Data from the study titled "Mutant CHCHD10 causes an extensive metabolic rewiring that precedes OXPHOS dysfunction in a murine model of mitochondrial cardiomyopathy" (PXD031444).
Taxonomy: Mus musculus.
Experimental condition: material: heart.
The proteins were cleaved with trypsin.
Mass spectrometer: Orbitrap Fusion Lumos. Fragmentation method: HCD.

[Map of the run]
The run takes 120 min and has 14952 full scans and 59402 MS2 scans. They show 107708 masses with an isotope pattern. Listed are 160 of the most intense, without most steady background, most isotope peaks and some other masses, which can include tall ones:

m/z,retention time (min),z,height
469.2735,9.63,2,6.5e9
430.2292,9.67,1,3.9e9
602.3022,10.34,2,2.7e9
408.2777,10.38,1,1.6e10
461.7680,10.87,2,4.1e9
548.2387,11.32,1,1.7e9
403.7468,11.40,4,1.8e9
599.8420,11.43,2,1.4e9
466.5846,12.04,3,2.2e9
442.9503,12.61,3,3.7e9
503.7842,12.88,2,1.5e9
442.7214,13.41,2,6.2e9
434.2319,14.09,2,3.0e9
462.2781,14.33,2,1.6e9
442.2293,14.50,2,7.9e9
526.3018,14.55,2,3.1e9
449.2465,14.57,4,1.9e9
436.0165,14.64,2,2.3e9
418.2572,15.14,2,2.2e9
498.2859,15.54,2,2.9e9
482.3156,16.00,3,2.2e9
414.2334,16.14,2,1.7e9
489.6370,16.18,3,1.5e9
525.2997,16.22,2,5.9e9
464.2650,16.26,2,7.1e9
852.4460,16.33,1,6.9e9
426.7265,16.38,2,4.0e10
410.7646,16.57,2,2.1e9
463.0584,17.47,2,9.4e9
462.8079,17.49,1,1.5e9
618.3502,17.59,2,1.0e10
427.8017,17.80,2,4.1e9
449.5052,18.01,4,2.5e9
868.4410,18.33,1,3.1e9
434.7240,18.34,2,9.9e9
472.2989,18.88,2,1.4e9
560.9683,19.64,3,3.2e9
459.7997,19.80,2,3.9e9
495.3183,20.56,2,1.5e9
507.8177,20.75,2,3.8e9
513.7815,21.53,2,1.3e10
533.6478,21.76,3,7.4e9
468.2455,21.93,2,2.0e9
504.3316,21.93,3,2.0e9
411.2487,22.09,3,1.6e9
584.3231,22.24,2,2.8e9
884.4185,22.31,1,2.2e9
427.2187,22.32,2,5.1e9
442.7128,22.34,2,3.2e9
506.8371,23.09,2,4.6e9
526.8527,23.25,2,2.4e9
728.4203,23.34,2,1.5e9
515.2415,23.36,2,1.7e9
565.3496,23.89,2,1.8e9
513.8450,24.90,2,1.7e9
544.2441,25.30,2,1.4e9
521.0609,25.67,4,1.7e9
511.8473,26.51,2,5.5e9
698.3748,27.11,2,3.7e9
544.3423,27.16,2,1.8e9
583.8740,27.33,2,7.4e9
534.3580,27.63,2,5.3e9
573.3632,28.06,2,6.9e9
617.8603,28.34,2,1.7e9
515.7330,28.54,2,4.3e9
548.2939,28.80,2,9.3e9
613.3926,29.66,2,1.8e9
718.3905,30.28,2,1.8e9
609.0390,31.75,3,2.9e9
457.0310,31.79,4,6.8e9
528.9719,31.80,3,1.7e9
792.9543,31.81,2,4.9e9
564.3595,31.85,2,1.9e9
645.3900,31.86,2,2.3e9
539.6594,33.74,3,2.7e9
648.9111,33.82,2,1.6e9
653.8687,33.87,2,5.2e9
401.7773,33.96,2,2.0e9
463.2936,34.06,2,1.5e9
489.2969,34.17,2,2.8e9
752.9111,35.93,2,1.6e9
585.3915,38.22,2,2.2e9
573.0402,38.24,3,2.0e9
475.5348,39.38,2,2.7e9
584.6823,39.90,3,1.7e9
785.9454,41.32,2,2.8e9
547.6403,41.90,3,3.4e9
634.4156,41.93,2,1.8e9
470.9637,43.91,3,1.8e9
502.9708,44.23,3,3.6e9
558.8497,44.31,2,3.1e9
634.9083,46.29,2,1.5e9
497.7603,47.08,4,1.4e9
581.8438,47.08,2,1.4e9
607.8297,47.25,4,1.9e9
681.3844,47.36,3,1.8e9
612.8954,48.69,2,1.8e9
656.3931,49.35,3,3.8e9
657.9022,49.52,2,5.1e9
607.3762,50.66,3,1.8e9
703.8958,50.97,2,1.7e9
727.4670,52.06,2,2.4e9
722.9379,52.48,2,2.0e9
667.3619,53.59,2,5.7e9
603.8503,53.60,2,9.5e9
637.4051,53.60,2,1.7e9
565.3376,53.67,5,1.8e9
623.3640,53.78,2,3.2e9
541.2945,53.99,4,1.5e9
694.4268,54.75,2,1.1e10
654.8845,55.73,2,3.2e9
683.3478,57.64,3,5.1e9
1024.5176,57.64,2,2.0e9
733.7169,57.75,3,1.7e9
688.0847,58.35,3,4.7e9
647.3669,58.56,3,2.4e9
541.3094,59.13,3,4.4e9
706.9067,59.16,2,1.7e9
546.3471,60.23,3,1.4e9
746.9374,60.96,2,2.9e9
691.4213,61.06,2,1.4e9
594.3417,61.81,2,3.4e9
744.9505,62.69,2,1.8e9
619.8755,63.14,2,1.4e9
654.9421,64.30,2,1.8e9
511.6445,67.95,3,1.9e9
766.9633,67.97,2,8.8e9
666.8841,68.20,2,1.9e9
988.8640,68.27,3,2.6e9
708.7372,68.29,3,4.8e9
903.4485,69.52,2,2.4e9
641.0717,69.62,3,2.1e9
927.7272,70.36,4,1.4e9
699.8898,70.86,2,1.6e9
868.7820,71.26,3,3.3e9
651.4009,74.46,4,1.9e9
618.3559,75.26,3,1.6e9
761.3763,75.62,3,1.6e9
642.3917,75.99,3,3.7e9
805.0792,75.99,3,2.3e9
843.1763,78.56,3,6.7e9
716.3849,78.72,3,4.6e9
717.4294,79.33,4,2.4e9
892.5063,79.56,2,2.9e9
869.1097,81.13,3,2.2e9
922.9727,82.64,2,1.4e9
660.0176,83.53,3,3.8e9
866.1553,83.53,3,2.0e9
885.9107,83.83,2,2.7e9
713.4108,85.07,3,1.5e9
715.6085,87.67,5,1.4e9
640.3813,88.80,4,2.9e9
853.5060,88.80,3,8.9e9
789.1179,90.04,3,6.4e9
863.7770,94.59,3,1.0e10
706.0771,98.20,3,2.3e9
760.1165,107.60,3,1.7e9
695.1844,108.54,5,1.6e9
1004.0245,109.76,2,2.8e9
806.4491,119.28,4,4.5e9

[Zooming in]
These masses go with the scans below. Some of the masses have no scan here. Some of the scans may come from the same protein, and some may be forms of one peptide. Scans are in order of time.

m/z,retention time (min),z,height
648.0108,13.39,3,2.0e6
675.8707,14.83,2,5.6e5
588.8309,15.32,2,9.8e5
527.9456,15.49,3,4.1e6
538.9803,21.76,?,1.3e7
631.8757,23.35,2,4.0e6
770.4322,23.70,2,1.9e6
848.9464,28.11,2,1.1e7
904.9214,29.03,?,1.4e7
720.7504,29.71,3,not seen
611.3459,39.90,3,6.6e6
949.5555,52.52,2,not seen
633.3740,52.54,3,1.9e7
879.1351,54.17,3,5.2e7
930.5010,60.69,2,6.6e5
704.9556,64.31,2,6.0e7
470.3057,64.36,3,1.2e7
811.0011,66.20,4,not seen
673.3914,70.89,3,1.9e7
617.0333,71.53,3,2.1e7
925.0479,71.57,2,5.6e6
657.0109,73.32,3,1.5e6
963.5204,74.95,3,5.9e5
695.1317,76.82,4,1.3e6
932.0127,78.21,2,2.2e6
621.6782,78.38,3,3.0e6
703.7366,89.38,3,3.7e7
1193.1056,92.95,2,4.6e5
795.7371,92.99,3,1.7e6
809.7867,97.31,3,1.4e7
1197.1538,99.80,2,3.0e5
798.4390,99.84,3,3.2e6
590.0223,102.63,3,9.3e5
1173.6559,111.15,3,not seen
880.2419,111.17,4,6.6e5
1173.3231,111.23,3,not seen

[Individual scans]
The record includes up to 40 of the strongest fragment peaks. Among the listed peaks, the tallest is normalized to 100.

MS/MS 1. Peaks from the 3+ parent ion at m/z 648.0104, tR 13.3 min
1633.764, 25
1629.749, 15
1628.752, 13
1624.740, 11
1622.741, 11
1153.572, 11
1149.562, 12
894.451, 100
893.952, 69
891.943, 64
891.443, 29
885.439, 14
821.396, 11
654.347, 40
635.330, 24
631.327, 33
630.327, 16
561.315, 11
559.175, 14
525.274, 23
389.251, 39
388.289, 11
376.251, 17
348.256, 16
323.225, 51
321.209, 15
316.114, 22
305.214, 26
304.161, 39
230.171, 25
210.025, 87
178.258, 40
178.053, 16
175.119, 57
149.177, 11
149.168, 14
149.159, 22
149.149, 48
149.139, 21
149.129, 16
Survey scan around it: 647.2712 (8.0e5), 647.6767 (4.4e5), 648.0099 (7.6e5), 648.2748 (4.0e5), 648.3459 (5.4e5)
Ions assigned:
m/z 175.12: y1
m/z 304.16: y2
m/z 305.21: tag ion
m/z 348.26: a1
m/z 376.25: b1
m/z 561.32: y7^2
m/z 635.33: b4
m/z 654.35: y9^2
m/z 821.40: b6
Possible identities:
* [TMTpro]-AGSDGEANK[TMTpro]AEER [0.90]

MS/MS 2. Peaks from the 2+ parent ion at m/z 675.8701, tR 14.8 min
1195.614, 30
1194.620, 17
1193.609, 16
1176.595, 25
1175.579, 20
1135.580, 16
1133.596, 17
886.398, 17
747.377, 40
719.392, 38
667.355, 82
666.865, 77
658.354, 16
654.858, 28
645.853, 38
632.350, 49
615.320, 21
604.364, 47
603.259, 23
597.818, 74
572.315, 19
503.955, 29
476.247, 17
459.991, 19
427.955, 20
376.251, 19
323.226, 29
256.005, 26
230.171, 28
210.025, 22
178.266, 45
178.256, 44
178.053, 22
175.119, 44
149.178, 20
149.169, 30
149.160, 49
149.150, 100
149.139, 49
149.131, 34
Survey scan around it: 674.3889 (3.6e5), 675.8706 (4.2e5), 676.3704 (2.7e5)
Ions assigned:
m/z 175.12: y1
m/z 376.25: b1
m/z 604.36: b3
m/z 615.32: y5-NH3
m/z 632.35: y5
m/z 666.87: p-H2O^2
m/z 667.36: p-NH3^2
m/z 719.39: b4
m/z 747.38: y6
Possible identities:
* [TMTpro]-ALDDTARER [0.65]

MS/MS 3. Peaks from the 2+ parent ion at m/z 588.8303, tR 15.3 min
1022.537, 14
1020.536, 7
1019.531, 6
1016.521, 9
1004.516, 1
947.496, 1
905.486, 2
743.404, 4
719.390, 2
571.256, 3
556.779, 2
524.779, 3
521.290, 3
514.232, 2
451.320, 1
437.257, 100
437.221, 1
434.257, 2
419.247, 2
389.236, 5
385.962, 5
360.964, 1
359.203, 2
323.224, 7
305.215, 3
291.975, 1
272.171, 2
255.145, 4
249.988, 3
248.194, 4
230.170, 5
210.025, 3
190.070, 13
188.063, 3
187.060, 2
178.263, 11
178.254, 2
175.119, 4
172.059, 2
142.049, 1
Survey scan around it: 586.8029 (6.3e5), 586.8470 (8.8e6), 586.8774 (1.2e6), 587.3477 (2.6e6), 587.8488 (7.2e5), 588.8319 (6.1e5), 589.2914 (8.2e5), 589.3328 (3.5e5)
Ions assigned:
m/z 175.12: y1
m/z 255.15: y2-NH3
m/z 272.17: y2
m/z 305.22: tag ion
m/z 359.20: y3
m/z 434.26: b1
m/z 521.29: b2
m/z 719.39: b4
m/z 743.40: y7
m/z 905.49: b6
Possible identities:
* [TMTpro]-ESPTVSPR [0.90]

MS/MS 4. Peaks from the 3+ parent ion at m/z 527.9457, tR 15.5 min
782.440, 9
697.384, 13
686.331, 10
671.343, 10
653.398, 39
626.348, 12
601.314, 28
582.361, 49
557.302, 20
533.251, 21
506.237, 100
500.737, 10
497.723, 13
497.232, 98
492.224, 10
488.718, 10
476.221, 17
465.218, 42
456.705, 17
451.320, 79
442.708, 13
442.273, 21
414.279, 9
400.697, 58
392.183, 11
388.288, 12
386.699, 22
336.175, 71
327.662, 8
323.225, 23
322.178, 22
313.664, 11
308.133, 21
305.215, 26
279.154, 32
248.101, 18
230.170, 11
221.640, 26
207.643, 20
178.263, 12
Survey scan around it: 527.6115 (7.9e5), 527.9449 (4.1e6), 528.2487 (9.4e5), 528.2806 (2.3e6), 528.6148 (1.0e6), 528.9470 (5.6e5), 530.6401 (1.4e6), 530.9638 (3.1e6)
Ions assigned:
m/z 221.64: b1^2
m/z 279.15: b2^2
m/z 305.22: tag ion
m/z 327.66: b3-NH3^2
m/z 336.18: b3^2
m/z 392.18: b4-NH3^2
m/z 400.70: b4^2
m/z 414.28: a1
m/z 442.27: b1
m/z 451.32: y1
m/z 456.71: b5-NH3^2
m/z 465.22: b5^2
m/z 492.22: b6-NH3^2
m/z 500.74: b6^2
m/z 557.30: b2
m/z 582.36: y2
m/z 653.40: y3
m/z 671.34: b3
m/z 782.44: y4
Possible identities:
* [TMTpro]-HDNEEAMK[TMTpro] [0.99]

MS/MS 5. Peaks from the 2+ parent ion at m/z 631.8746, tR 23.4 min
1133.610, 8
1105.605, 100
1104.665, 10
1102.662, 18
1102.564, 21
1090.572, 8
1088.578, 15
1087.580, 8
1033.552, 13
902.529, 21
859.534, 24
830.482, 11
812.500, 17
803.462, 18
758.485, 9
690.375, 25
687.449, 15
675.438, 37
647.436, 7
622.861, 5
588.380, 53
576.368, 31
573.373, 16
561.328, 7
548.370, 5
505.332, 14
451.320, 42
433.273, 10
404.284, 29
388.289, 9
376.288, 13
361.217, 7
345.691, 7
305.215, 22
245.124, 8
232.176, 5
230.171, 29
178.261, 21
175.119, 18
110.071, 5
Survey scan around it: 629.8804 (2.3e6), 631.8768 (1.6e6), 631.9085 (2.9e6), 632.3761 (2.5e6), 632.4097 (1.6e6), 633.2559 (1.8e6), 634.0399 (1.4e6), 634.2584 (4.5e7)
Ions assigned:
m/z 175.12: y1
m/z 245.12: y2-NH3
m/z 305.22: tag ion
m/z 361.22: y3
m/z 433.27: b1
m/z 561.33: b2
m/z 573.37: y5
m/z 622.86: p-H2O^2
m/z 690.38: b3
m/z 803.46: b4
m/z 830.48: y7
m/z 902.53: b5
Possible identities:
* [TMTpro]-QQEIVVSR [0.99]

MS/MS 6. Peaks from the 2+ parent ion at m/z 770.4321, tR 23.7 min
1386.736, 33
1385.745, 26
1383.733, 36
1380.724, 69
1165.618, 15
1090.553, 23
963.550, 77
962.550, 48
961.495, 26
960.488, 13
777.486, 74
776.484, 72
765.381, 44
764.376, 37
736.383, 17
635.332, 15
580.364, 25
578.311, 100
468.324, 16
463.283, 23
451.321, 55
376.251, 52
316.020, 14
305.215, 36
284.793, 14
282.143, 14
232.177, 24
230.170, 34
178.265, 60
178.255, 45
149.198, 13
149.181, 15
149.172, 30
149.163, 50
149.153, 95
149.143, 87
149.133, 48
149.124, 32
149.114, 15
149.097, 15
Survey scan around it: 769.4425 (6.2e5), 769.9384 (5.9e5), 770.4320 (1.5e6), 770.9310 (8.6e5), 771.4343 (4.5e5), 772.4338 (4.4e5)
Ions assigned:
m/z 305.22: tag ion
m/z 376.25: b1
m/z 451.32: y1
m/z 463.28: b2
m/z 578.31: b3
m/z 580.36: y2
m/z 635.33: b4
m/z 736.38: a5
m/z 764.38: b5
m/z 776.48: y4
m/z 960.49: b7
m/z 962.55: y6
Possible identities:
* [TMTpro]-ASN[Deamidated]GEPVEK[TMTpro] [0.99]

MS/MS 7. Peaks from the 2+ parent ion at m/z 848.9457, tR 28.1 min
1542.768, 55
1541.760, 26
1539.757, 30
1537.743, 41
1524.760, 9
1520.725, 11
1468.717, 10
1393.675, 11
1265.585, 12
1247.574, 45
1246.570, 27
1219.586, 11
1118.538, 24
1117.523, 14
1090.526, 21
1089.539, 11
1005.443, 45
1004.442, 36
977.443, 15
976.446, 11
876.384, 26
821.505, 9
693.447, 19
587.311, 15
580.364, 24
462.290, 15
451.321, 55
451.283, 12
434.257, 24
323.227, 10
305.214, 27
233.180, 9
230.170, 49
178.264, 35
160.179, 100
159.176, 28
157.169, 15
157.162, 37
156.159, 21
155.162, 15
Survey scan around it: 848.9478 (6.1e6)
Ions assigned:
m/z 305.21: tag ion
m/z 434.26: b1
m/z 451.32: y1
m/z 580.36: y2
m/z 693.45: y3
m/z 976.45: a5
m/z 1004.44: b5
m/z 1005.44: b5 iso1
m/z 1117.52: b6
m/z 1246.57: b7
Possible identities:
* [TMTpro]-EEYM[Oxidation]MLEK[TMTpro] [0.45]
* [TMTpro]-EEYMM[Oxidation]LEK[TMTpro] [0.15]

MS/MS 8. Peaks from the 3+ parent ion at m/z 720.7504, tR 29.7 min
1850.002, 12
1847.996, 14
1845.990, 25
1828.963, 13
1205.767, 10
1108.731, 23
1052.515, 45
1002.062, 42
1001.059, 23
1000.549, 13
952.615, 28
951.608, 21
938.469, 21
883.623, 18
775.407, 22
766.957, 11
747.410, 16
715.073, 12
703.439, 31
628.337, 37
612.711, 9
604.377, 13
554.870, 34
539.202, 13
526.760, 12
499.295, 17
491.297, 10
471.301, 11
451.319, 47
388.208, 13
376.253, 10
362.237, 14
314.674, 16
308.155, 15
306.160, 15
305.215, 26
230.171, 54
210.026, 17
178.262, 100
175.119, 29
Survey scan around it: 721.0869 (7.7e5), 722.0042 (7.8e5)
Ions assigned:
m/z 305.22: tag ion
m/z 314.67: b3^2
m/z 362.24: b1
m/z 388.21: b4^2
m/z 451.32: y1
m/z 471.30: a2
m/z 499.30: b2
m/z 526.76: b6^2
m/z 554.87: y4^2
m/z 628.34: b3
m/z 715.07: p-NH3^3
m/z 747.41: a4
m/z 766.96: y7^2
m/z 775.41: b4
m/z 883.62: y2
m/z 938.47: b5
m/z 1052.52: b6
m/z 1108.73: y4
Possible identities:
* [TMTpro]-GHEFYNPQK[TMTpro]K[TMTpro] [0.99]

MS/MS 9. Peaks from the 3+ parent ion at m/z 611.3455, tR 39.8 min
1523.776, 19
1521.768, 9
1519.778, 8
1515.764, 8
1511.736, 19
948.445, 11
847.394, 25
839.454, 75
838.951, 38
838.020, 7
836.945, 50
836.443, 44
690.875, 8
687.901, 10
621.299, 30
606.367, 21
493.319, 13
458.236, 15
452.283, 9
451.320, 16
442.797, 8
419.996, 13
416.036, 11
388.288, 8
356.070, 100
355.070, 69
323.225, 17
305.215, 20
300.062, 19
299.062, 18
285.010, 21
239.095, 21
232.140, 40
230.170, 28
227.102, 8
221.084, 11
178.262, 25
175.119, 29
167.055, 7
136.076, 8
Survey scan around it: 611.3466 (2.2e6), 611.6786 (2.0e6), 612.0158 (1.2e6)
Ions assigned:
m/z 136.08: immonium Y
m/z 175.12: y1
m/z 232.14: y2
m/z 305.22: tag ion
m/z 442.80: b2^2
m/z 452.28: b1
m/z 458.24: y4
m/z 493.32: b3^2
m/z 606.37: b5^2
m/z 621.30: y5
m/z 687.90: b6^2
m/z 690.88: y9^2
m/z 847.39: y7
m/z 948.45: y8
Possible identities:
* [TMTpro]-FK[TMTpro]TPEYPEGR [0.99]

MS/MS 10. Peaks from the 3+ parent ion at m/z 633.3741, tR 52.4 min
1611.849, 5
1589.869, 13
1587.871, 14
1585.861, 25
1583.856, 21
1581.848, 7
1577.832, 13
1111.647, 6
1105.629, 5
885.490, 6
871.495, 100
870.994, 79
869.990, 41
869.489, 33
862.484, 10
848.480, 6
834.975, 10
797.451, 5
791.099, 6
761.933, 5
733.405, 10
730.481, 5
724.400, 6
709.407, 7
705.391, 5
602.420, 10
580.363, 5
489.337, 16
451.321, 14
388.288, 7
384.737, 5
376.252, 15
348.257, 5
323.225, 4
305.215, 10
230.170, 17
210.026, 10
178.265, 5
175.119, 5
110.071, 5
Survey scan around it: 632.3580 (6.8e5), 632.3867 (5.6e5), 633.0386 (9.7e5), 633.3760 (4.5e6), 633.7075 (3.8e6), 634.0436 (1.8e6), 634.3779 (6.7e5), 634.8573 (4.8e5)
Ions assigned:
m/z 305.22: tag ion
m/z 348.26: a1
m/z 376.25: b1
m/z 451.32: y1
m/z 489.34: b2
m/z 580.36: y2
m/z 602.42: b3
m/z 705.39: y9^2
m/z 709.41: y3
m/z 724.40: b10^2
m/z 730.48: b4
m/z 761.93: y10^2
m/z 848.48: y4-NH3
Possible identities:
* [TMTpro]-AILQATMREEK[TMTpro] [0.99]

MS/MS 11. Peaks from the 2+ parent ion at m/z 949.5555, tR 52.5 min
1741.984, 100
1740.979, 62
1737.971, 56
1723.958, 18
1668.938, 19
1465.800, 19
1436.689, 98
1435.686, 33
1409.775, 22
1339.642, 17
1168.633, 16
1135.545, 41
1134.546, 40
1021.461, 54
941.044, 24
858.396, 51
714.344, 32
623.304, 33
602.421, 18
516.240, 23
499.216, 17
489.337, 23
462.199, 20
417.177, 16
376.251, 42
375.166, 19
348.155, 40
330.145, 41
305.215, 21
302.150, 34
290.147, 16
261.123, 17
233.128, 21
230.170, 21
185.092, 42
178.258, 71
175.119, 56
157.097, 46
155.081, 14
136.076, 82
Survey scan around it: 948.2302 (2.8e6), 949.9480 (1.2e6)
Same neutral mass as scan 10, in a different charge state and at about the same time. Shared peaks include that scan's b1, b2 and b3.
Ions assigned:
m/z 305.22: tag ion
m/z 376.25: b1
m/z 489.34: b2
m/z 602.42: b3
m/z 941.04: p-NH3^2
m/z 1168.63: y7
m/z 1409.78: y9
Possible identities:
* [TMTpro]-AILQATMREEK[TMTpro] [0.90]

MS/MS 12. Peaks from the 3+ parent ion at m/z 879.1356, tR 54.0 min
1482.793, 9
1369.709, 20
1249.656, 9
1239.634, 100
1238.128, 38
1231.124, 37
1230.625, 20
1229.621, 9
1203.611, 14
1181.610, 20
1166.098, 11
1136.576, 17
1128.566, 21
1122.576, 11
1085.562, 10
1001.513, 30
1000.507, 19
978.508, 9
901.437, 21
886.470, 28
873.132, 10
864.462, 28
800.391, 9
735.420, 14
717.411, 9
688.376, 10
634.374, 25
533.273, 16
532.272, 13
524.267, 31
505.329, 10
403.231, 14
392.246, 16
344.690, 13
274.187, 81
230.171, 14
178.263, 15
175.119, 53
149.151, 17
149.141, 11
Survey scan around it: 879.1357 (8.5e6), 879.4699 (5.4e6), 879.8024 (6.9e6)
Ions assigned:
m/z 175.12: y1
m/z 274.19: y2
m/z 344.69: y5^2
m/z 392.25: b1
m/z 403.23: y3
m/z 505.33: b2
m/z 532.27: y4
m/z 634.37: b3
m/z 688.38: y5
m/z 717.41: b4-H2O
m/z 735.42: b4
m/z 800.39: y6-NH3
m/z 864.46: b5
m/z 873.13: p-H2O^3
m/z 886.47: y15^2
m/z 901.44: y7-NH3
m/z 978.51: b6
m/z 1000.51: y8-NH3
m/z 1001.51: y17^2
m/z 1122.58: y19^2
m/z 1128.57: y9-NH3
m/z 1136.58: b8
m/z 1181.61: b18^2
m/z 1249.66: b9
m/z 1369.71: y11-NH3
m/z 1482.79: y12-NH3
Possible identities:
* [TMTpro]-SLETENSALQLQVTEREEVR [0.99]

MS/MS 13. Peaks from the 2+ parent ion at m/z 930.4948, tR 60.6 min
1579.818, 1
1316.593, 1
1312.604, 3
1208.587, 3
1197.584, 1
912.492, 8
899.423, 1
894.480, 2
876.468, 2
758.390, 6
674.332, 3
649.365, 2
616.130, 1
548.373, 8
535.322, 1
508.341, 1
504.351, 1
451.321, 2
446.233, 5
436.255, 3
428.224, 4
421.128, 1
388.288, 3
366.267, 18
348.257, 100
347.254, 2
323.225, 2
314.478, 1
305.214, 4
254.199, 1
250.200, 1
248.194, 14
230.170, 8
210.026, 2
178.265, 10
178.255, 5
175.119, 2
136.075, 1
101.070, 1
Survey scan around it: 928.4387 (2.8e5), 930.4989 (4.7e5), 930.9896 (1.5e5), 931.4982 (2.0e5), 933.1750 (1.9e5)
Ions assigned:
m/z 305.21: tag ion
m/z 436.26: b1
m/z 451.32: y1
m/z 535.32: b2
m/z 548.37: y2
m/z 649.37: b3
m/z 1197.58: b8
m/z 1312.60: b9
Possible identities:
* [TMTpro]-MVNLSGC[Carbamidomethyl]MDPK[TMTpro] [0.90]

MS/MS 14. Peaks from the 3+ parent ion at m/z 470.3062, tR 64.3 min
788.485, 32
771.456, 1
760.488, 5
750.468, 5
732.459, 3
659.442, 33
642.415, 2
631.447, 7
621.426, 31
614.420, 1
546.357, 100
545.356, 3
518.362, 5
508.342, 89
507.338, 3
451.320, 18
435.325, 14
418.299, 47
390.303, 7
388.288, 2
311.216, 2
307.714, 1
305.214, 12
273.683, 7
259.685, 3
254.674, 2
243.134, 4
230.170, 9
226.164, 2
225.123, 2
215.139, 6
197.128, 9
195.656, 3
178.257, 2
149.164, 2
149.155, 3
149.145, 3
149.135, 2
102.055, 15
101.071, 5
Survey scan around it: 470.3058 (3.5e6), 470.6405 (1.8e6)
Ions assigned:
m/z 101.07: immonium Q
m/z 102.06: immonium E
m/z 215.14: internal-IE-CO
m/z 225.12: internal-IE-H2O
m/z 226.16: y1^2
m/z 243.13: internal-IE
m/z 254.67: y2^2
m/z 305.21: tag ion
m/z 311.22: y3^2
m/z 390.30: a1
m/z 418.30: b1
m/z 451.32: y1
m/z 508.34: y2
m/z 518.36: a2
m/z 546.36: b2
m/z 621.43: y3
m/z 631.45: a3
m/z 642.42: b3-NH3
m/z 659.44: b3
m/z 732.46: y4-H2O
m/z 750.47: y4
m/z 760.49: a4
m/z 771.46: b4-NH3
m/z 788.49: b4
Possible identities:
* [TMTpro]-LQIELGK[TMTpro] [0.50]
* [TMTpro]-LQIEIGK[TMTpro] [0.50]

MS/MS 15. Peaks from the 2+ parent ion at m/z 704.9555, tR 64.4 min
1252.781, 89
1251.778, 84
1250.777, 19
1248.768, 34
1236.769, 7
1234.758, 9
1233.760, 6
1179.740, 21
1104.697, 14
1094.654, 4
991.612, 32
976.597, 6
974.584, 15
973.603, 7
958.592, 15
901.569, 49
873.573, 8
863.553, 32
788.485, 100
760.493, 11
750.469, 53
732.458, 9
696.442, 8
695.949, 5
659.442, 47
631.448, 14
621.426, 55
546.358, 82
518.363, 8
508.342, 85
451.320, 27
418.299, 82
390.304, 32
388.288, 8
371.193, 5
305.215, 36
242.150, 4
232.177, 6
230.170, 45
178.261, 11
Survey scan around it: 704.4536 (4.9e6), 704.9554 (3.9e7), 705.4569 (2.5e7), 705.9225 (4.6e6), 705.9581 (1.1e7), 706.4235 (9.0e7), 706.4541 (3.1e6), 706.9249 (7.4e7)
Ions assigned:
m/z 242.15: internal-QI
m/z 305.22: tag ion
m/z 371.19: internal-QIE
m/z 390.30: a1
m/z 418.30: b1
m/z 451.32: y1
m/z 508.34: y2
m/z 518.36: a2
m/z 546.36: b2
m/z 621.43: y3
m/z 631.45: a3
m/z 659.44: b3
m/z 695.95: p-H2O^2
m/z 696.44: p-NH3^2
m/z 732.46: y4-H2O
m/z 750.47: y4
m/z 760.49: a4
m/z 788.49: b4
m/z 863.55: y5
m/z 873.57: a5
m/z 901.57: b5
m/z 958.59: b6
m/z 973.60: y6-H2O
m/z 974.58: y6-NH3
m/z 991.61: y6
Possible identities:
* [TMTpro]-LQIELGK[TMTpro] [0.50]
* [TMTpro]-LQIEIGK[TMTpro] [0.50]

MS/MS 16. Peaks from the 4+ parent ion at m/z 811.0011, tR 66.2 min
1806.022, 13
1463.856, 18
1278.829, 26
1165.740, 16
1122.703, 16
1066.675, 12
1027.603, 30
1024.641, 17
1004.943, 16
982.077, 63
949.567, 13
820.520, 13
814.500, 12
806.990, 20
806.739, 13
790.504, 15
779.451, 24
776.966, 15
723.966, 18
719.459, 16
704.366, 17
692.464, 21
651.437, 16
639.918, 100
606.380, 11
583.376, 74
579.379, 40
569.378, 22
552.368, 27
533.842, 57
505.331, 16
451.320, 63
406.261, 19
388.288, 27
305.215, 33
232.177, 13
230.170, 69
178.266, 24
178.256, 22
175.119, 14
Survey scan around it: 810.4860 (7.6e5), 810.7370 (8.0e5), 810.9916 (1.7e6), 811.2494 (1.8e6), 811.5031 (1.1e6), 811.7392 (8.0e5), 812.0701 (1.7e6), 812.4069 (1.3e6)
Ions assigned:
m/z 305.22: tag ion
m/z 406.26: b1
m/z 451.32: y1
m/z 505.33: b2
m/z 533.84: b4^2
m/z 579.38: y2
m/z 583.38: b5^2
m/z 639.92: b6^2
m/z 692.46: y3
m/z 723.97: b8^2
m/z 776.97: y8^2
m/z 806.74: p-NH3^4
m/z 806.99: p-NH3^4 iso1
m/z 820.52: y4
m/z 949.57: y5
m/z 982.08: y12^2
m/z 1066.68: b4
m/z 1165.74: b5
m/z 1278.83: b6
Possible identities:
* [TMTpro]-TVK[TMTpro]EVLPALEGNK[TMTpro]EQIQK[TMTpro] [0.99]

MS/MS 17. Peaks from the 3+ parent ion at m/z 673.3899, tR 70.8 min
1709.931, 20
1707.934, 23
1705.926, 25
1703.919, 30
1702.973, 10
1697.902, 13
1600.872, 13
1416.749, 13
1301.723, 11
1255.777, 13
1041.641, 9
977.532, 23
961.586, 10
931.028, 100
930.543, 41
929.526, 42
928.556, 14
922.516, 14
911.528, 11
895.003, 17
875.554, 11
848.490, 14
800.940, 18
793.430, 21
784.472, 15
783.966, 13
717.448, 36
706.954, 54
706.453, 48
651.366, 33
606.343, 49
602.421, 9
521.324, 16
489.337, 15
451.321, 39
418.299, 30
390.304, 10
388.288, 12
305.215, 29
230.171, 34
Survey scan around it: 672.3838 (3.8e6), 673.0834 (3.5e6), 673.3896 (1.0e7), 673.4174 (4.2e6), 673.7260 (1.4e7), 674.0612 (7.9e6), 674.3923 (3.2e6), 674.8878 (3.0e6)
Ions assigned:
m/z 305.22: tag ion
m/z 390.30: a1
m/z 418.30: b1
m/z 451.32: y1
m/z 489.34: b2
m/z 521.32: y6^2
m/z 602.42: b3
m/z 651.37: y8^2
m/z 717.45: b4
m/z 800.94: y11^2
m/z 848.49: b5
m/z 911.53: y5-NH3
m/z 928.56: y5
m/z 977.53: b6
m/z 1041.64: y6
m/z 1301.72: y8
m/z 1416.75: y9
m/z 1600.87: y11
Possible identities:
* [TMTpro]-LALDMEISAYRK[TMTpro] [0.99]

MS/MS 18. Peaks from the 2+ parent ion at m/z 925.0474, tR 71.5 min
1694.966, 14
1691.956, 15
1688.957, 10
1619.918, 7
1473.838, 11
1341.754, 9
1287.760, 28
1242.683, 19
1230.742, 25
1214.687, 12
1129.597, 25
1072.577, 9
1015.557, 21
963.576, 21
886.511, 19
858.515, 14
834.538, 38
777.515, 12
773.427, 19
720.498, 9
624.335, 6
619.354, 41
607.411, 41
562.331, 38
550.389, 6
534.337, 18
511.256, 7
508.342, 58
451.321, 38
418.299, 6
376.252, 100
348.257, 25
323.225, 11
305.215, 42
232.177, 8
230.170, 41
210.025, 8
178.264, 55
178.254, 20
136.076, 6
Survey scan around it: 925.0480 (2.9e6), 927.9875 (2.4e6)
Ions assigned:
m/z 305.22: tag ion
m/z 348.26: a1
m/z 376.25: b1
m/z 451.32: y1
m/z 508.34: y2
m/z 511.26: internal-PGLEGG
m/z 534.34: a2
m/z 562.33: b2
m/z 607.41: y3
m/z 619.35: b3
m/z 720.50: y4
m/z 773.43: b5
m/z 777.52: y5
m/z 834.54: y6
m/z 858.52: a6
m/z 886.51: b6
m/z 963.58: y7
m/z 1015.56: b7
m/z 1072.58: b8
m/z 1129.60: b9
m/z 1214.69: a10
m/z 1230.74: y10
m/z 1242.68: b10
m/z 1287.76: y11
m/z 1341.75: b11
m/z 1473.84: y12
Possible identities:
* [TMTpro]-AWGPGLEGGIVGK[TMTpro] [0.99]

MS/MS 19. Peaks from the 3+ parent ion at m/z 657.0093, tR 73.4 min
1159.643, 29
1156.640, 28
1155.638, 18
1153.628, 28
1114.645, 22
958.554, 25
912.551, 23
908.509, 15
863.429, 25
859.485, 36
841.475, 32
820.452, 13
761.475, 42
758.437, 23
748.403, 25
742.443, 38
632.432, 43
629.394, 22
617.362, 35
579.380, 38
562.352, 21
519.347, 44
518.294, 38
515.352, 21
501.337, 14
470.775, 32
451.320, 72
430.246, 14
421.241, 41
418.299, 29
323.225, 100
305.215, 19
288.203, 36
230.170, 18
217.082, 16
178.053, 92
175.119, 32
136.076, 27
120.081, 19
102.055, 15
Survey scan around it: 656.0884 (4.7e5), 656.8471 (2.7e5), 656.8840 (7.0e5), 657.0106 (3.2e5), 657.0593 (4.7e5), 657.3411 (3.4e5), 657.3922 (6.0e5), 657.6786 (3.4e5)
Ions assigned:
m/z 102.06: immonium E
m/z 175.12: y1
m/z 288.20: y2
m/z 305.22: tag ion
m/z 418.30: b1
m/z 501.34: b2-H2O
m/z 518.29: y4
m/z 519.35: b2
m/z 617.36: y5
m/z 632.43: b3
m/z 748.40: y6
m/z 761.48: b4
m/z 863.43: y7
Possible identities:
* [TMTpro]-ITLETDEDMVTEIR [0.99]

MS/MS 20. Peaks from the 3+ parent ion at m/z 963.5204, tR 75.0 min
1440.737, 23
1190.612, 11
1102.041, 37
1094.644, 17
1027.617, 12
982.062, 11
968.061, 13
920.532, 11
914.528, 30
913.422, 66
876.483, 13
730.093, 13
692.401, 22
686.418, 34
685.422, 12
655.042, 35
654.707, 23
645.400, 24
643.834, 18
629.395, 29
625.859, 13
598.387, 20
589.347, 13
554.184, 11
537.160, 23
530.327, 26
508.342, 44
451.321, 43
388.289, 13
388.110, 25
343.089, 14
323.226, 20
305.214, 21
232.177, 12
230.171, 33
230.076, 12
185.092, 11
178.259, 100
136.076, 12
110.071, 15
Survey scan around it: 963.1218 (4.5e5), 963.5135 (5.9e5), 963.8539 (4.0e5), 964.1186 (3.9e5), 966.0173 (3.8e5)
Ions assigned: none
Possible identities: unknown

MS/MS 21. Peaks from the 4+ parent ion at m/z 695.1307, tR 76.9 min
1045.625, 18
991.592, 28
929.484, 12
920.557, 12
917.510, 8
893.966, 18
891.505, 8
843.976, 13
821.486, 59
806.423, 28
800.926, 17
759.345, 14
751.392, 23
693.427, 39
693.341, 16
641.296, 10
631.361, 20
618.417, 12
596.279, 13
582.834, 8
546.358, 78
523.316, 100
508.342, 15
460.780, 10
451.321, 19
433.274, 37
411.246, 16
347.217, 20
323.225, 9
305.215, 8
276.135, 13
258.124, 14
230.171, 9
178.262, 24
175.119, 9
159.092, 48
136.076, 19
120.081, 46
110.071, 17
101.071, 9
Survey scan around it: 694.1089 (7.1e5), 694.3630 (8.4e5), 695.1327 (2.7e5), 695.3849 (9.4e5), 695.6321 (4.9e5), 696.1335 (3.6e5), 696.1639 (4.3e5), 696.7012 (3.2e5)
Ions assigned:
m/z 101.07: immonium Q
m/z 110.07: immonium H
m/z 120.08: immonium F
m/z 159.09: immonium W
m/z 175.12: y1
m/z 258.12: internal-AW
m/z 276.14: internal-FQ
m/z 305.22: tag ion
m/z 433.27: b1
m/z 523.32: y6^2
m/z 546.36: b2
m/z 693.43: b3
m/z 751.39: y10^2
m/z 800.93: y11^2
m/z 821.49: b4
m/z 893.97: y12^2
m/z 920.56: b5
m/z 929.48: y13^2
m/z 991.59: b6
m/z 1045.63: y6
Possible identities:
* [TMTpro]-QIFQVAWVDPEDPHK[TMTpro]GFR [0.99]

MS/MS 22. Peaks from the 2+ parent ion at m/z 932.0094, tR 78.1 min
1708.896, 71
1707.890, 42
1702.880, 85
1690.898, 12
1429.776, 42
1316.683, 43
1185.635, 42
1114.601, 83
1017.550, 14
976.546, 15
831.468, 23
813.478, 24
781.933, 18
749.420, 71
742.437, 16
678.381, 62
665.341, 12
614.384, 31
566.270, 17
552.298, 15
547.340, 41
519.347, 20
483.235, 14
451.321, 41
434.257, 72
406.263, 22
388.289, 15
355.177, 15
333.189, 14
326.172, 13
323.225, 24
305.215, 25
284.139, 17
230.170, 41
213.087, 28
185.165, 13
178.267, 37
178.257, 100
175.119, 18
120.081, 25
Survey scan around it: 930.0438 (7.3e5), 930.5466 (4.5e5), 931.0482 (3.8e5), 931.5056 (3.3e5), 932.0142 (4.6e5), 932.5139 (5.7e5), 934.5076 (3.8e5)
Ions assigned:
m/z 175.12: y1
m/z 284.14: internal-PW
m/z 305.22: tag ion
m/z 333.19: y3
m/z 355.18: internal-APW
m/z 406.26: a1
m/z 434.26: b1
m/z 483.24: internal-PWAQ
m/z 519.35: a2
m/z 547.34: b2
m/z 678.38: b3
m/z 749.42: b4
m/z 831.47: y8
m/z 1017.55: y9
m/z 1114.60: y10
m/z 1185.64: y11
m/z 1316.68: y12
m/z 1429.78: y13
Possible identities:
* [TMTpro]-EIMAPWAQTVVTGR [0.99]

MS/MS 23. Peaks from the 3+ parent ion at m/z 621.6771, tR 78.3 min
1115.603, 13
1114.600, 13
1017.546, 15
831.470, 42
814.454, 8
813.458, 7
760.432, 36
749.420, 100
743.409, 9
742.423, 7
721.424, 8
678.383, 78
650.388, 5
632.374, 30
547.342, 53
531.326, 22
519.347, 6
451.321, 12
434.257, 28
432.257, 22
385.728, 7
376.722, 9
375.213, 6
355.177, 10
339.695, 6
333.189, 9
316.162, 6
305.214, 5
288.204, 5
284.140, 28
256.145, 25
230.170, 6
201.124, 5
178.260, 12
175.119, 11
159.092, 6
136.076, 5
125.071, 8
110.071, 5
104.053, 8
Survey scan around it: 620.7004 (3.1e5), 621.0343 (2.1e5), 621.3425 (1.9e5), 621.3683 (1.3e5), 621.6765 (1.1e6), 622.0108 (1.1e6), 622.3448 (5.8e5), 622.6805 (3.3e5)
Same neutral mass as scan 22, at another charge and at about the same time. The peaks in common include that scan's b2, b3, b4, y1, y3, y8, y9 and y10.
Ions assigned:
m/z 104.05: immonium M
m/z 159.09: immonium W
m/z 175.12: y1
m/z 201.12: internal-TV
m/z 256.15: internal-PW-CO
m/z 284.14: internal-PW
m/z 305.21: tag ion
m/z 316.16: y3-NH3
m/z 333.19: y3
m/z 355.18: internal-APW
m/z 432.26: y4
m/z 434.26: b1
m/z 519.35: a2
m/z 531.33: y5
m/z 547.34: b2
m/z 632.37: y6
m/z 650.39: a3
m/z 678.38: b3
m/z 721.42: a4
m/z 742.42: y7-H2O
m/z 743.41: y7-NH3
m/z 749.42: b4
m/z 760.43: y7
m/z 813.46: y8-H2O
m/z 831.47: y8
m/z 1017.55: y9
m/z 1114.60: y10
m/z 1115.60: y10 iso1
Possible identities:
* [TMTpro]-EIMAPWAQTVVTGR [0.99]

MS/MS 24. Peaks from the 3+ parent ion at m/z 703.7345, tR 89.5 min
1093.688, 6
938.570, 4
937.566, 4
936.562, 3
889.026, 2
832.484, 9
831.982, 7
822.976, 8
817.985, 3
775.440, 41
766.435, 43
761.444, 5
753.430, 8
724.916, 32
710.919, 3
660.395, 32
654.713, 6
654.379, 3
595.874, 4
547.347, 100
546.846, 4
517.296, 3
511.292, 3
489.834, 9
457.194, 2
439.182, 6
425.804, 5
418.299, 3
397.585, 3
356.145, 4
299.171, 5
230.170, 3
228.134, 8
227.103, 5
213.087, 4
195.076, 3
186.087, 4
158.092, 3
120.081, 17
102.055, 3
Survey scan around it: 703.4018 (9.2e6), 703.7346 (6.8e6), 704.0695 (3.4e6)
Ions assigned: none
Possible identities: unknown

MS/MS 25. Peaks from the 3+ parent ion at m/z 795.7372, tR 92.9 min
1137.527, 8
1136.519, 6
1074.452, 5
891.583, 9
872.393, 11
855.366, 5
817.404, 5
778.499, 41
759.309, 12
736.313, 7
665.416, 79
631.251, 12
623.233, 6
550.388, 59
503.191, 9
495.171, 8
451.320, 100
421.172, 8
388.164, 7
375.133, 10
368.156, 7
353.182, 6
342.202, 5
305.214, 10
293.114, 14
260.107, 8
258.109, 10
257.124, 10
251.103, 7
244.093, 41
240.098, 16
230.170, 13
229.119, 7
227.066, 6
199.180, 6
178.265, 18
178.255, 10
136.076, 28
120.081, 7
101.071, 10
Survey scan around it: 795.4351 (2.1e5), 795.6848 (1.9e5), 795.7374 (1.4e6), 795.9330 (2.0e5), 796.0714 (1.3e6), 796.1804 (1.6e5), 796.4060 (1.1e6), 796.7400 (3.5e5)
Ions assigned:
m/z 101.07: immonium Q
m/z 136.08: immonium Y
m/z 227.07: b2-NH3
m/z 229.12: internal-LD
m/z 240.10: internal-EQ-H2O
m/z 244.09: b2
m/z 257.12: internal-QQ
m/z 258.11: internal-EQ
m/z 260.11: internal-QM
m/z 293.11: internal-YE
m/z 305.21: tag ion
m/z 342.20: internal-LLD
m/z 375.13: b3
m/z 388.16: internal-QMQ
m/z 421.17: internal-YEQ
m/z 451.32: y1
m/z 495.17: internal-SDYE
m/z 503.19: b4
m/z 550.39: y2
m/z 631.25: b5
m/z 665.42: y3
m/z 759.31: b6
m/z 778.50: y4
m/z 855.37: b7-NH3
m/z 872.39: b7
m/z 891.58: y5
m/z 1074.45: b9
Possible identities:
* DQMQQQLSDYEQLLDVK[TMTpro] [0.99]

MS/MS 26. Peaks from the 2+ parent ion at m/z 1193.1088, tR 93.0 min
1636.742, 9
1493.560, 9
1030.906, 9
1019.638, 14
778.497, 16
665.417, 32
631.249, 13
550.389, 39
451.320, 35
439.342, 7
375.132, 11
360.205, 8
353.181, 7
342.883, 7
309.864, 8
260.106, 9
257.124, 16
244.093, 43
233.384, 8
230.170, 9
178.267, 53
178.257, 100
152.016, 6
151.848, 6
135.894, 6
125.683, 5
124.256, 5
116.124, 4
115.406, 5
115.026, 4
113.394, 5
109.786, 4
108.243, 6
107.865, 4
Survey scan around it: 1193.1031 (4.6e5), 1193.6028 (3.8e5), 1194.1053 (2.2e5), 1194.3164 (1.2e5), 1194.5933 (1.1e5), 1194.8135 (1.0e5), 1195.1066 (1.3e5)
Same neutral mass as scan 25, at another charge and at about the same time. Recurring here: scan 25's b2, b3, b5, y1, y2, y3 and y4.
Ions assigned:
m/z 244.09: b2
m/z 375.13: b3
m/z 451.32: y1
m/z 550.39: y2
m/z 631.25: b5
m/z 665.42: y3
m/z 778.50: y4
m/z 1019.64: y6
Possible identities:
* DQMQQQLSDYEQLLDVK[TMTpro] [0.90]

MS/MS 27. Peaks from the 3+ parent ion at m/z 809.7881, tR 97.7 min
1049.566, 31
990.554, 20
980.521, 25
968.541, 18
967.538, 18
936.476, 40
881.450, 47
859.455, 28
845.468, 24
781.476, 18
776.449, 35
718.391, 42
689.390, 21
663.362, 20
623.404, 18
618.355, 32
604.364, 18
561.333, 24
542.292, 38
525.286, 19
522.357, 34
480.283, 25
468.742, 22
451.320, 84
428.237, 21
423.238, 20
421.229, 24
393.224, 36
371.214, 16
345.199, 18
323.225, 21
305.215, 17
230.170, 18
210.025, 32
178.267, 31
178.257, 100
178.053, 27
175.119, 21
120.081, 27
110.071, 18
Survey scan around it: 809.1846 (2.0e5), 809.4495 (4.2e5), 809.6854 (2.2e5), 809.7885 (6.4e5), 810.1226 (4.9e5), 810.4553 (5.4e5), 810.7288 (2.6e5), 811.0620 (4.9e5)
Ions assigned:
m/z 305.22: tag ion
m/z 451.32: y1
m/z 522.36: y2
m/z 623.40: y3
m/z 663.36: b3
m/z 776.45: b4
m/z 781.48: y5
m/z 936.48: b5
m/z 967.54: y7
m/z 968.54: y7 iso1
m/z 1049.57: b6
Possible identities:
* [TMTpro]-EQTLC[Carbamidomethyl]ILANIADGTTAK[TMTpro] [0.99]

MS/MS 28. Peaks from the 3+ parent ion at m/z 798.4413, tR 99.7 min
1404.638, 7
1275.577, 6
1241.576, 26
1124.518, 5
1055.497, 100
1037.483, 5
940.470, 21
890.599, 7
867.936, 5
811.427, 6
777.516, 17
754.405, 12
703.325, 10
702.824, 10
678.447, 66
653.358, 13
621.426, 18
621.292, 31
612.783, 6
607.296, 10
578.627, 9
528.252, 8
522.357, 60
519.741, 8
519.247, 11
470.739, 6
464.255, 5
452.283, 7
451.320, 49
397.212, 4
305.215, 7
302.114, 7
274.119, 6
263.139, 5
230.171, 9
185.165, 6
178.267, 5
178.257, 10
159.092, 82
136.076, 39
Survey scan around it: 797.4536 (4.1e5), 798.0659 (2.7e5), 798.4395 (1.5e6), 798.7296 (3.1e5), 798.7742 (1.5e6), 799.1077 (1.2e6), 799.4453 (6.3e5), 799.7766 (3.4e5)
Ions assigned:
m/z 136.08: immonium Y
m/z 159.09: immonium W
m/z 263.14: internal-YV
m/z 274.12: internal-DW-CO
m/z 302.11: internal-DW
m/z 305.22: tag ion
m/z 451.32: y1
m/z 452.28: b1
m/z 522.36: y2
m/z 621.43: y3
m/z 653.36: b3
m/z 678.45: y4
m/z 754.41: b4
m/z 777.52: y5
m/z 811.43: b5
m/z 890.60: y6
m/z 940.47: b6
m/z 1037.48: b7-H2O
m/z 1055.50: b7
m/z 1241.58: b8
m/z 1404.64: b9
Possible identities:
* [TMTpro]-FSNTGEDWYVLVGVAK[TMTpro] [0.99]

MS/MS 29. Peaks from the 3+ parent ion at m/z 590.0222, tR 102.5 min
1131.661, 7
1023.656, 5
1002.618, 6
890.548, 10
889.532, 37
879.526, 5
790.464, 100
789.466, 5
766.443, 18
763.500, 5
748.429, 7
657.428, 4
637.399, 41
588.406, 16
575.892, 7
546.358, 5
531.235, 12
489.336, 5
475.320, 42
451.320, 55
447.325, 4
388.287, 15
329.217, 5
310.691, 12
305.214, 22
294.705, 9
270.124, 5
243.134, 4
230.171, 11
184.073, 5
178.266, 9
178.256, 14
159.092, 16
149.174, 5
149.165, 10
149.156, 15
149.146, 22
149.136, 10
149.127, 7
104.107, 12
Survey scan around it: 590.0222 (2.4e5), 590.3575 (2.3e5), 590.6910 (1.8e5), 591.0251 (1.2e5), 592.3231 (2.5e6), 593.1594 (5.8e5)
Ions assigned:
m/z 159.09: immonium W
m/z 243.13: internal-LE
m/z 305.21: tag ion
m/z 310.69: y2-NH3^2
m/z 447.33: a2
m/z 451.32: y1
m/z 475.32: b2
m/z 588.41: b3
m/z 637.40: y2
m/z 657.43: b4-H2O
m/z 748.43: y3-H2O
m/z 766.44: y3
m/z 790.46: b5
m/z 879.53: y4
m/z 889.53: b6
m/z 1002.62: b7
m/z 1131.66: b8
Possible identities:
* [TMTpro]-GIISDVLEWK[TMTpro] [0.99]

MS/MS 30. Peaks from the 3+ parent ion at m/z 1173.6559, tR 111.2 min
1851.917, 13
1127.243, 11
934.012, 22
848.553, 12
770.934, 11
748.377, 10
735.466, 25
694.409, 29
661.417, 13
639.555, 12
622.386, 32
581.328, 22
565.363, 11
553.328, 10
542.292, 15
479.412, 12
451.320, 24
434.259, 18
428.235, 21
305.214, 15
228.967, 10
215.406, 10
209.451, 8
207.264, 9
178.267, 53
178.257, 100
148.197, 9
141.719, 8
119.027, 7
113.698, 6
Ions assigned:
m/z 305.21: tag ion
m/z 434.26: b1
m/z 451.32: y1
m/z 553.33: a2
m/z 565.36: y2
m/z 581.33: b2
m/z 622.39: y3
m/z 661.42: internal-VK[TMTpro]E
m/z 694.41: b3
m/z 735.47: y4
m/z 848.55: y5
m/z 934.01: b10^2
Possible identities:
* [TMTpro]-EFIYYADVK[TMTpro]EPESFPFVILGNK[TMTpro] selected as M+1 [0.90]

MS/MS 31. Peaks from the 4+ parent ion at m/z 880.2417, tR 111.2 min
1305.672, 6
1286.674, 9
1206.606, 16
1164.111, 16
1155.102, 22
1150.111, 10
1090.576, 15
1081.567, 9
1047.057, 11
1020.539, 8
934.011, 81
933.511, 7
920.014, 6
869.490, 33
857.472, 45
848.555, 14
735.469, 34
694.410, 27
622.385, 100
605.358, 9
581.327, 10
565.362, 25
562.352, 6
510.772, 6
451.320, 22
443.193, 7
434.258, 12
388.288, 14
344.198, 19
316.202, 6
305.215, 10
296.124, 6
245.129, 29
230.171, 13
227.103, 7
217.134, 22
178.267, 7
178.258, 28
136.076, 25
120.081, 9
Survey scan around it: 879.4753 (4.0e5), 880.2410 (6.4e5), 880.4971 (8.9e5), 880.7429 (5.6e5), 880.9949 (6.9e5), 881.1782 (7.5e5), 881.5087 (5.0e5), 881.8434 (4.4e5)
Ions assigned:
m/z 120.08: immonium F
m/z 136.08: immonium Y
m/z 217.13: internal-FP-CO
m/z 227.10: internal-EP
m/z 245.13: internal-FP
m/z 305.22: tag ion
m/z 344.20: internal-PFV
m/z 434.26: b1
m/z 451.32: y1
m/z 562.35: internal-K[TMTpro]E
m/z 565.36: y2
m/z 581.33: b2
m/z 605.36: y3-NH3
m/z 622.39: y3
m/z 694.41: b3
m/z 735.47: y4
m/z 848.56: y5
m/z 857.47: b4
m/z 869.49: b9^2
m/z 934.01: b10^2
m/z 1020.54: b5
m/z 1047.06: b12^2
m/z 1081.57: b13-H2O^2
m/z 1090.58: b13^2
m/z 1155.10: b14-H2O^2
m/z 1164.11: b14^2
m/z 1206.61: b7
m/z 1305.67: b8
Possible identities:
* [TMTpro]-EFIYYADVK[TMTpro]EPESFPFVILGNK[TMTpro] [0.99]

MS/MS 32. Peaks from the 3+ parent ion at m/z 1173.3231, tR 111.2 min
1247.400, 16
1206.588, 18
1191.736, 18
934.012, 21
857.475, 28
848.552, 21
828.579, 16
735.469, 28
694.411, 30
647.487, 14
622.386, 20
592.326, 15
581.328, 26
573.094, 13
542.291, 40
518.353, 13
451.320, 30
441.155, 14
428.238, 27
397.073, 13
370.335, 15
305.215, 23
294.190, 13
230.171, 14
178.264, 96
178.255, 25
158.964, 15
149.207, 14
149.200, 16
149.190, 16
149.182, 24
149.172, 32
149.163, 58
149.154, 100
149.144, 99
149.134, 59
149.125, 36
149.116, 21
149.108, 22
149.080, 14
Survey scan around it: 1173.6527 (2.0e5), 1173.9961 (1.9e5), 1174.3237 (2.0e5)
Same neutral mass as scan 31, in a different charge state and at about the same time. The peaks in common include that scan's b2, b3, b4, b10^2, y1, y3, y4 and y5.
Ions assigned:
m/z 305.22: tag ion
m/z 451.32: y1
m/z 581.33: b2
m/z 622.39: y3
m/z 694.41: b3
m/z 735.47: y4
m/z 848.55: y5
m/z 857.48: b4
m/z 934.01: b10^2
m/z 1191.74: y8
Possible identities:
* [TMTpro]-EFIYYADVK[TMTpro]EPESFPFVILGNK[TMTpro] [0.90]

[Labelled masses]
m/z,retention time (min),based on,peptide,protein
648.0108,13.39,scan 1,[TMTpro]-AGSDGEANK[TMTpro]AEER,Alpk3
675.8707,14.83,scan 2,[TMTpro]-ALDDTARER (uncertain),"Lmnb1, if the peptide is right"
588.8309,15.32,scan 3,[TMTpro]-ESPTVSPR,Alpk3
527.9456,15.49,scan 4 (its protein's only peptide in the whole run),[TMTpro]-HDNEEAMK[TMTpro],Pfkfb2 (rests on one peptide)
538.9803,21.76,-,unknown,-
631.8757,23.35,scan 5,[TMTpro]-QQEIVVSR,Sf3b3
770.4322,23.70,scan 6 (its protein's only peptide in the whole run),[TMTpro]-ASN[Deamidated]GEPVEK[TMTpro],Mien1 (rests on one peptide)
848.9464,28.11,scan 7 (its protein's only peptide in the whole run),[TMTpro]-EEYM[Oxidation]MLEK[TMTpro] (only a guess),"Syne2, if the peptide is right (rests on one peptide)"
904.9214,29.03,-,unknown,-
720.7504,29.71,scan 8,[TMTpro]-GHEFYNPQK[TMTpro]K[TMTpro],Rae1
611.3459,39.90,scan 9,[TMTpro]-FK[TMTpro]TPEYPEGR,Acacb
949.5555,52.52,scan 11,[TMTpro]-AILQATMREEK[TMTpro],Aimp1
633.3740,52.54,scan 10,[TMTpro]-AILQATMREEK[TMTpro],Aimp1
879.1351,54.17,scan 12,[TMTpro]-SLETENSALQLQVTEREEVR,Lmnb1
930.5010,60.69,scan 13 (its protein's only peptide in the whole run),[TMTpro]-MVNLSGC[Carbamidomethyl]MDPK[TMTpro],Atg7 (rests on one peptide)
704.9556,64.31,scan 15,[TMTpro]-LQIELGK[TMTpro] (I or L uncertain),Lmnb1 (or a close relative)
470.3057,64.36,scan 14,[TMTpro]-LQIELGK[TMTpro] (I or L uncertain),Lmnb1 (or a close relative)
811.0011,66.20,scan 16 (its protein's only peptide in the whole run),[TMTpro]-TVK[TMTpro]EVLPALEGNK[TMTpro]EQIQK[TMTpro],Pfdn2 (rests on one peptide)
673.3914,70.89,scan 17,[TMTpro]-LALDMEISAYRK[TMTpro],Lmnb1 (or a close relative)
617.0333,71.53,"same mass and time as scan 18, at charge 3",[TMTpro]-AWGPGLEGGIVGK[TMTpro],Flna
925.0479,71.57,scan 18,[TMTpro]-AWGPGLEGGIVGK[TMTpro],Flna
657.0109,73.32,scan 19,[TMTpro]-ITLETDEDMVTEIR,Sf3b3
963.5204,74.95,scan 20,unknown,-
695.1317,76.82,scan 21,[TMTpro]-QIFQVAWVDPEDPHK[TMTpro]GFR,Acacb
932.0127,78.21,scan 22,[TMTpro]-EIMAPWAQTVVTGR,Acacb
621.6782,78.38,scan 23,[TMTpro]-EIMAPWAQTVVTGR,Acacb
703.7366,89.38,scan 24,unknown,-
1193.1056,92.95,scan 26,DQMQQQLSDYEQLLDVK[TMTpro],Lmnb1
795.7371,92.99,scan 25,DQMQQQLSDYEQLLDVK[TMTpro],Lmnb1
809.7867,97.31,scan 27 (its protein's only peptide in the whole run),[TMTpro]-EQTLC[Carbamidomethyl]ILANIADGTTAK[TMTpro],Armc8 (rests on one peptide)
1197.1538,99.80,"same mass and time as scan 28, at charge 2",[TMTpro]-FSNTGEDWYVLVGVAK[TMTpro],Sf3b3
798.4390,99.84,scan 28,[TMTpro]-FSNTGEDWYVLVGVAK[TMTpro],Sf3b3
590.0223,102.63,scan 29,[TMTpro]-GIISDVLEWK[TMTpro],Acacb
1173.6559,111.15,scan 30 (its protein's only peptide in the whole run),[TMTpro]-EFIYYADVK[TMTpro]EPESFPFVILGNK[TMTpro] selected as M+1,Rab9a (rests on one peptide)
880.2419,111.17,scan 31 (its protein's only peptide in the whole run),[TMTpro]-EFIYYADVK[TMTpro]EPESFPFVILGNK[TMTpro],Rab9a (rests on one peptide)
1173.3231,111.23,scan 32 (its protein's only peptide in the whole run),[TMTpro]-EFIYYADVK[TMTpro]EPESFPFVILGNK[TMTpro],Rab9a (rests on one peptide)

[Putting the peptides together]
- Scans 1 and 3: 2 peptides of Alpha-protein kinase 3 (Alpk3, Q924C5). These scans cover residues 1151-1171 of its 1680 residues.
- Scans 5, 19 and 28: 3 peptides of Splicing factor 3B subunit 3 (Sf3b3, Q921M3). These scans cover residues 27-34, 313-326 and 896-911 of its 1217 residues.
- Scans 9, 21, 22, 23 and 29: 4 peptides of Acetyl-CoA carboxylase 2 (Acacb, E9Q4Z2). These scans cover residues 1767-1776, 1833-1850, 2063-2076 and 2301-2310 of its 2448 residues.
- Scans 12, 14, 15, 17, 25 and 26: 4 peptides of Lamin-B1 (Lmnb1, P14733). These scans cover residues 53-72, 104-110 and 352-380 of its 588 residues. 2 of the peptides could also come from a close relative. Scan 2 may belong here too.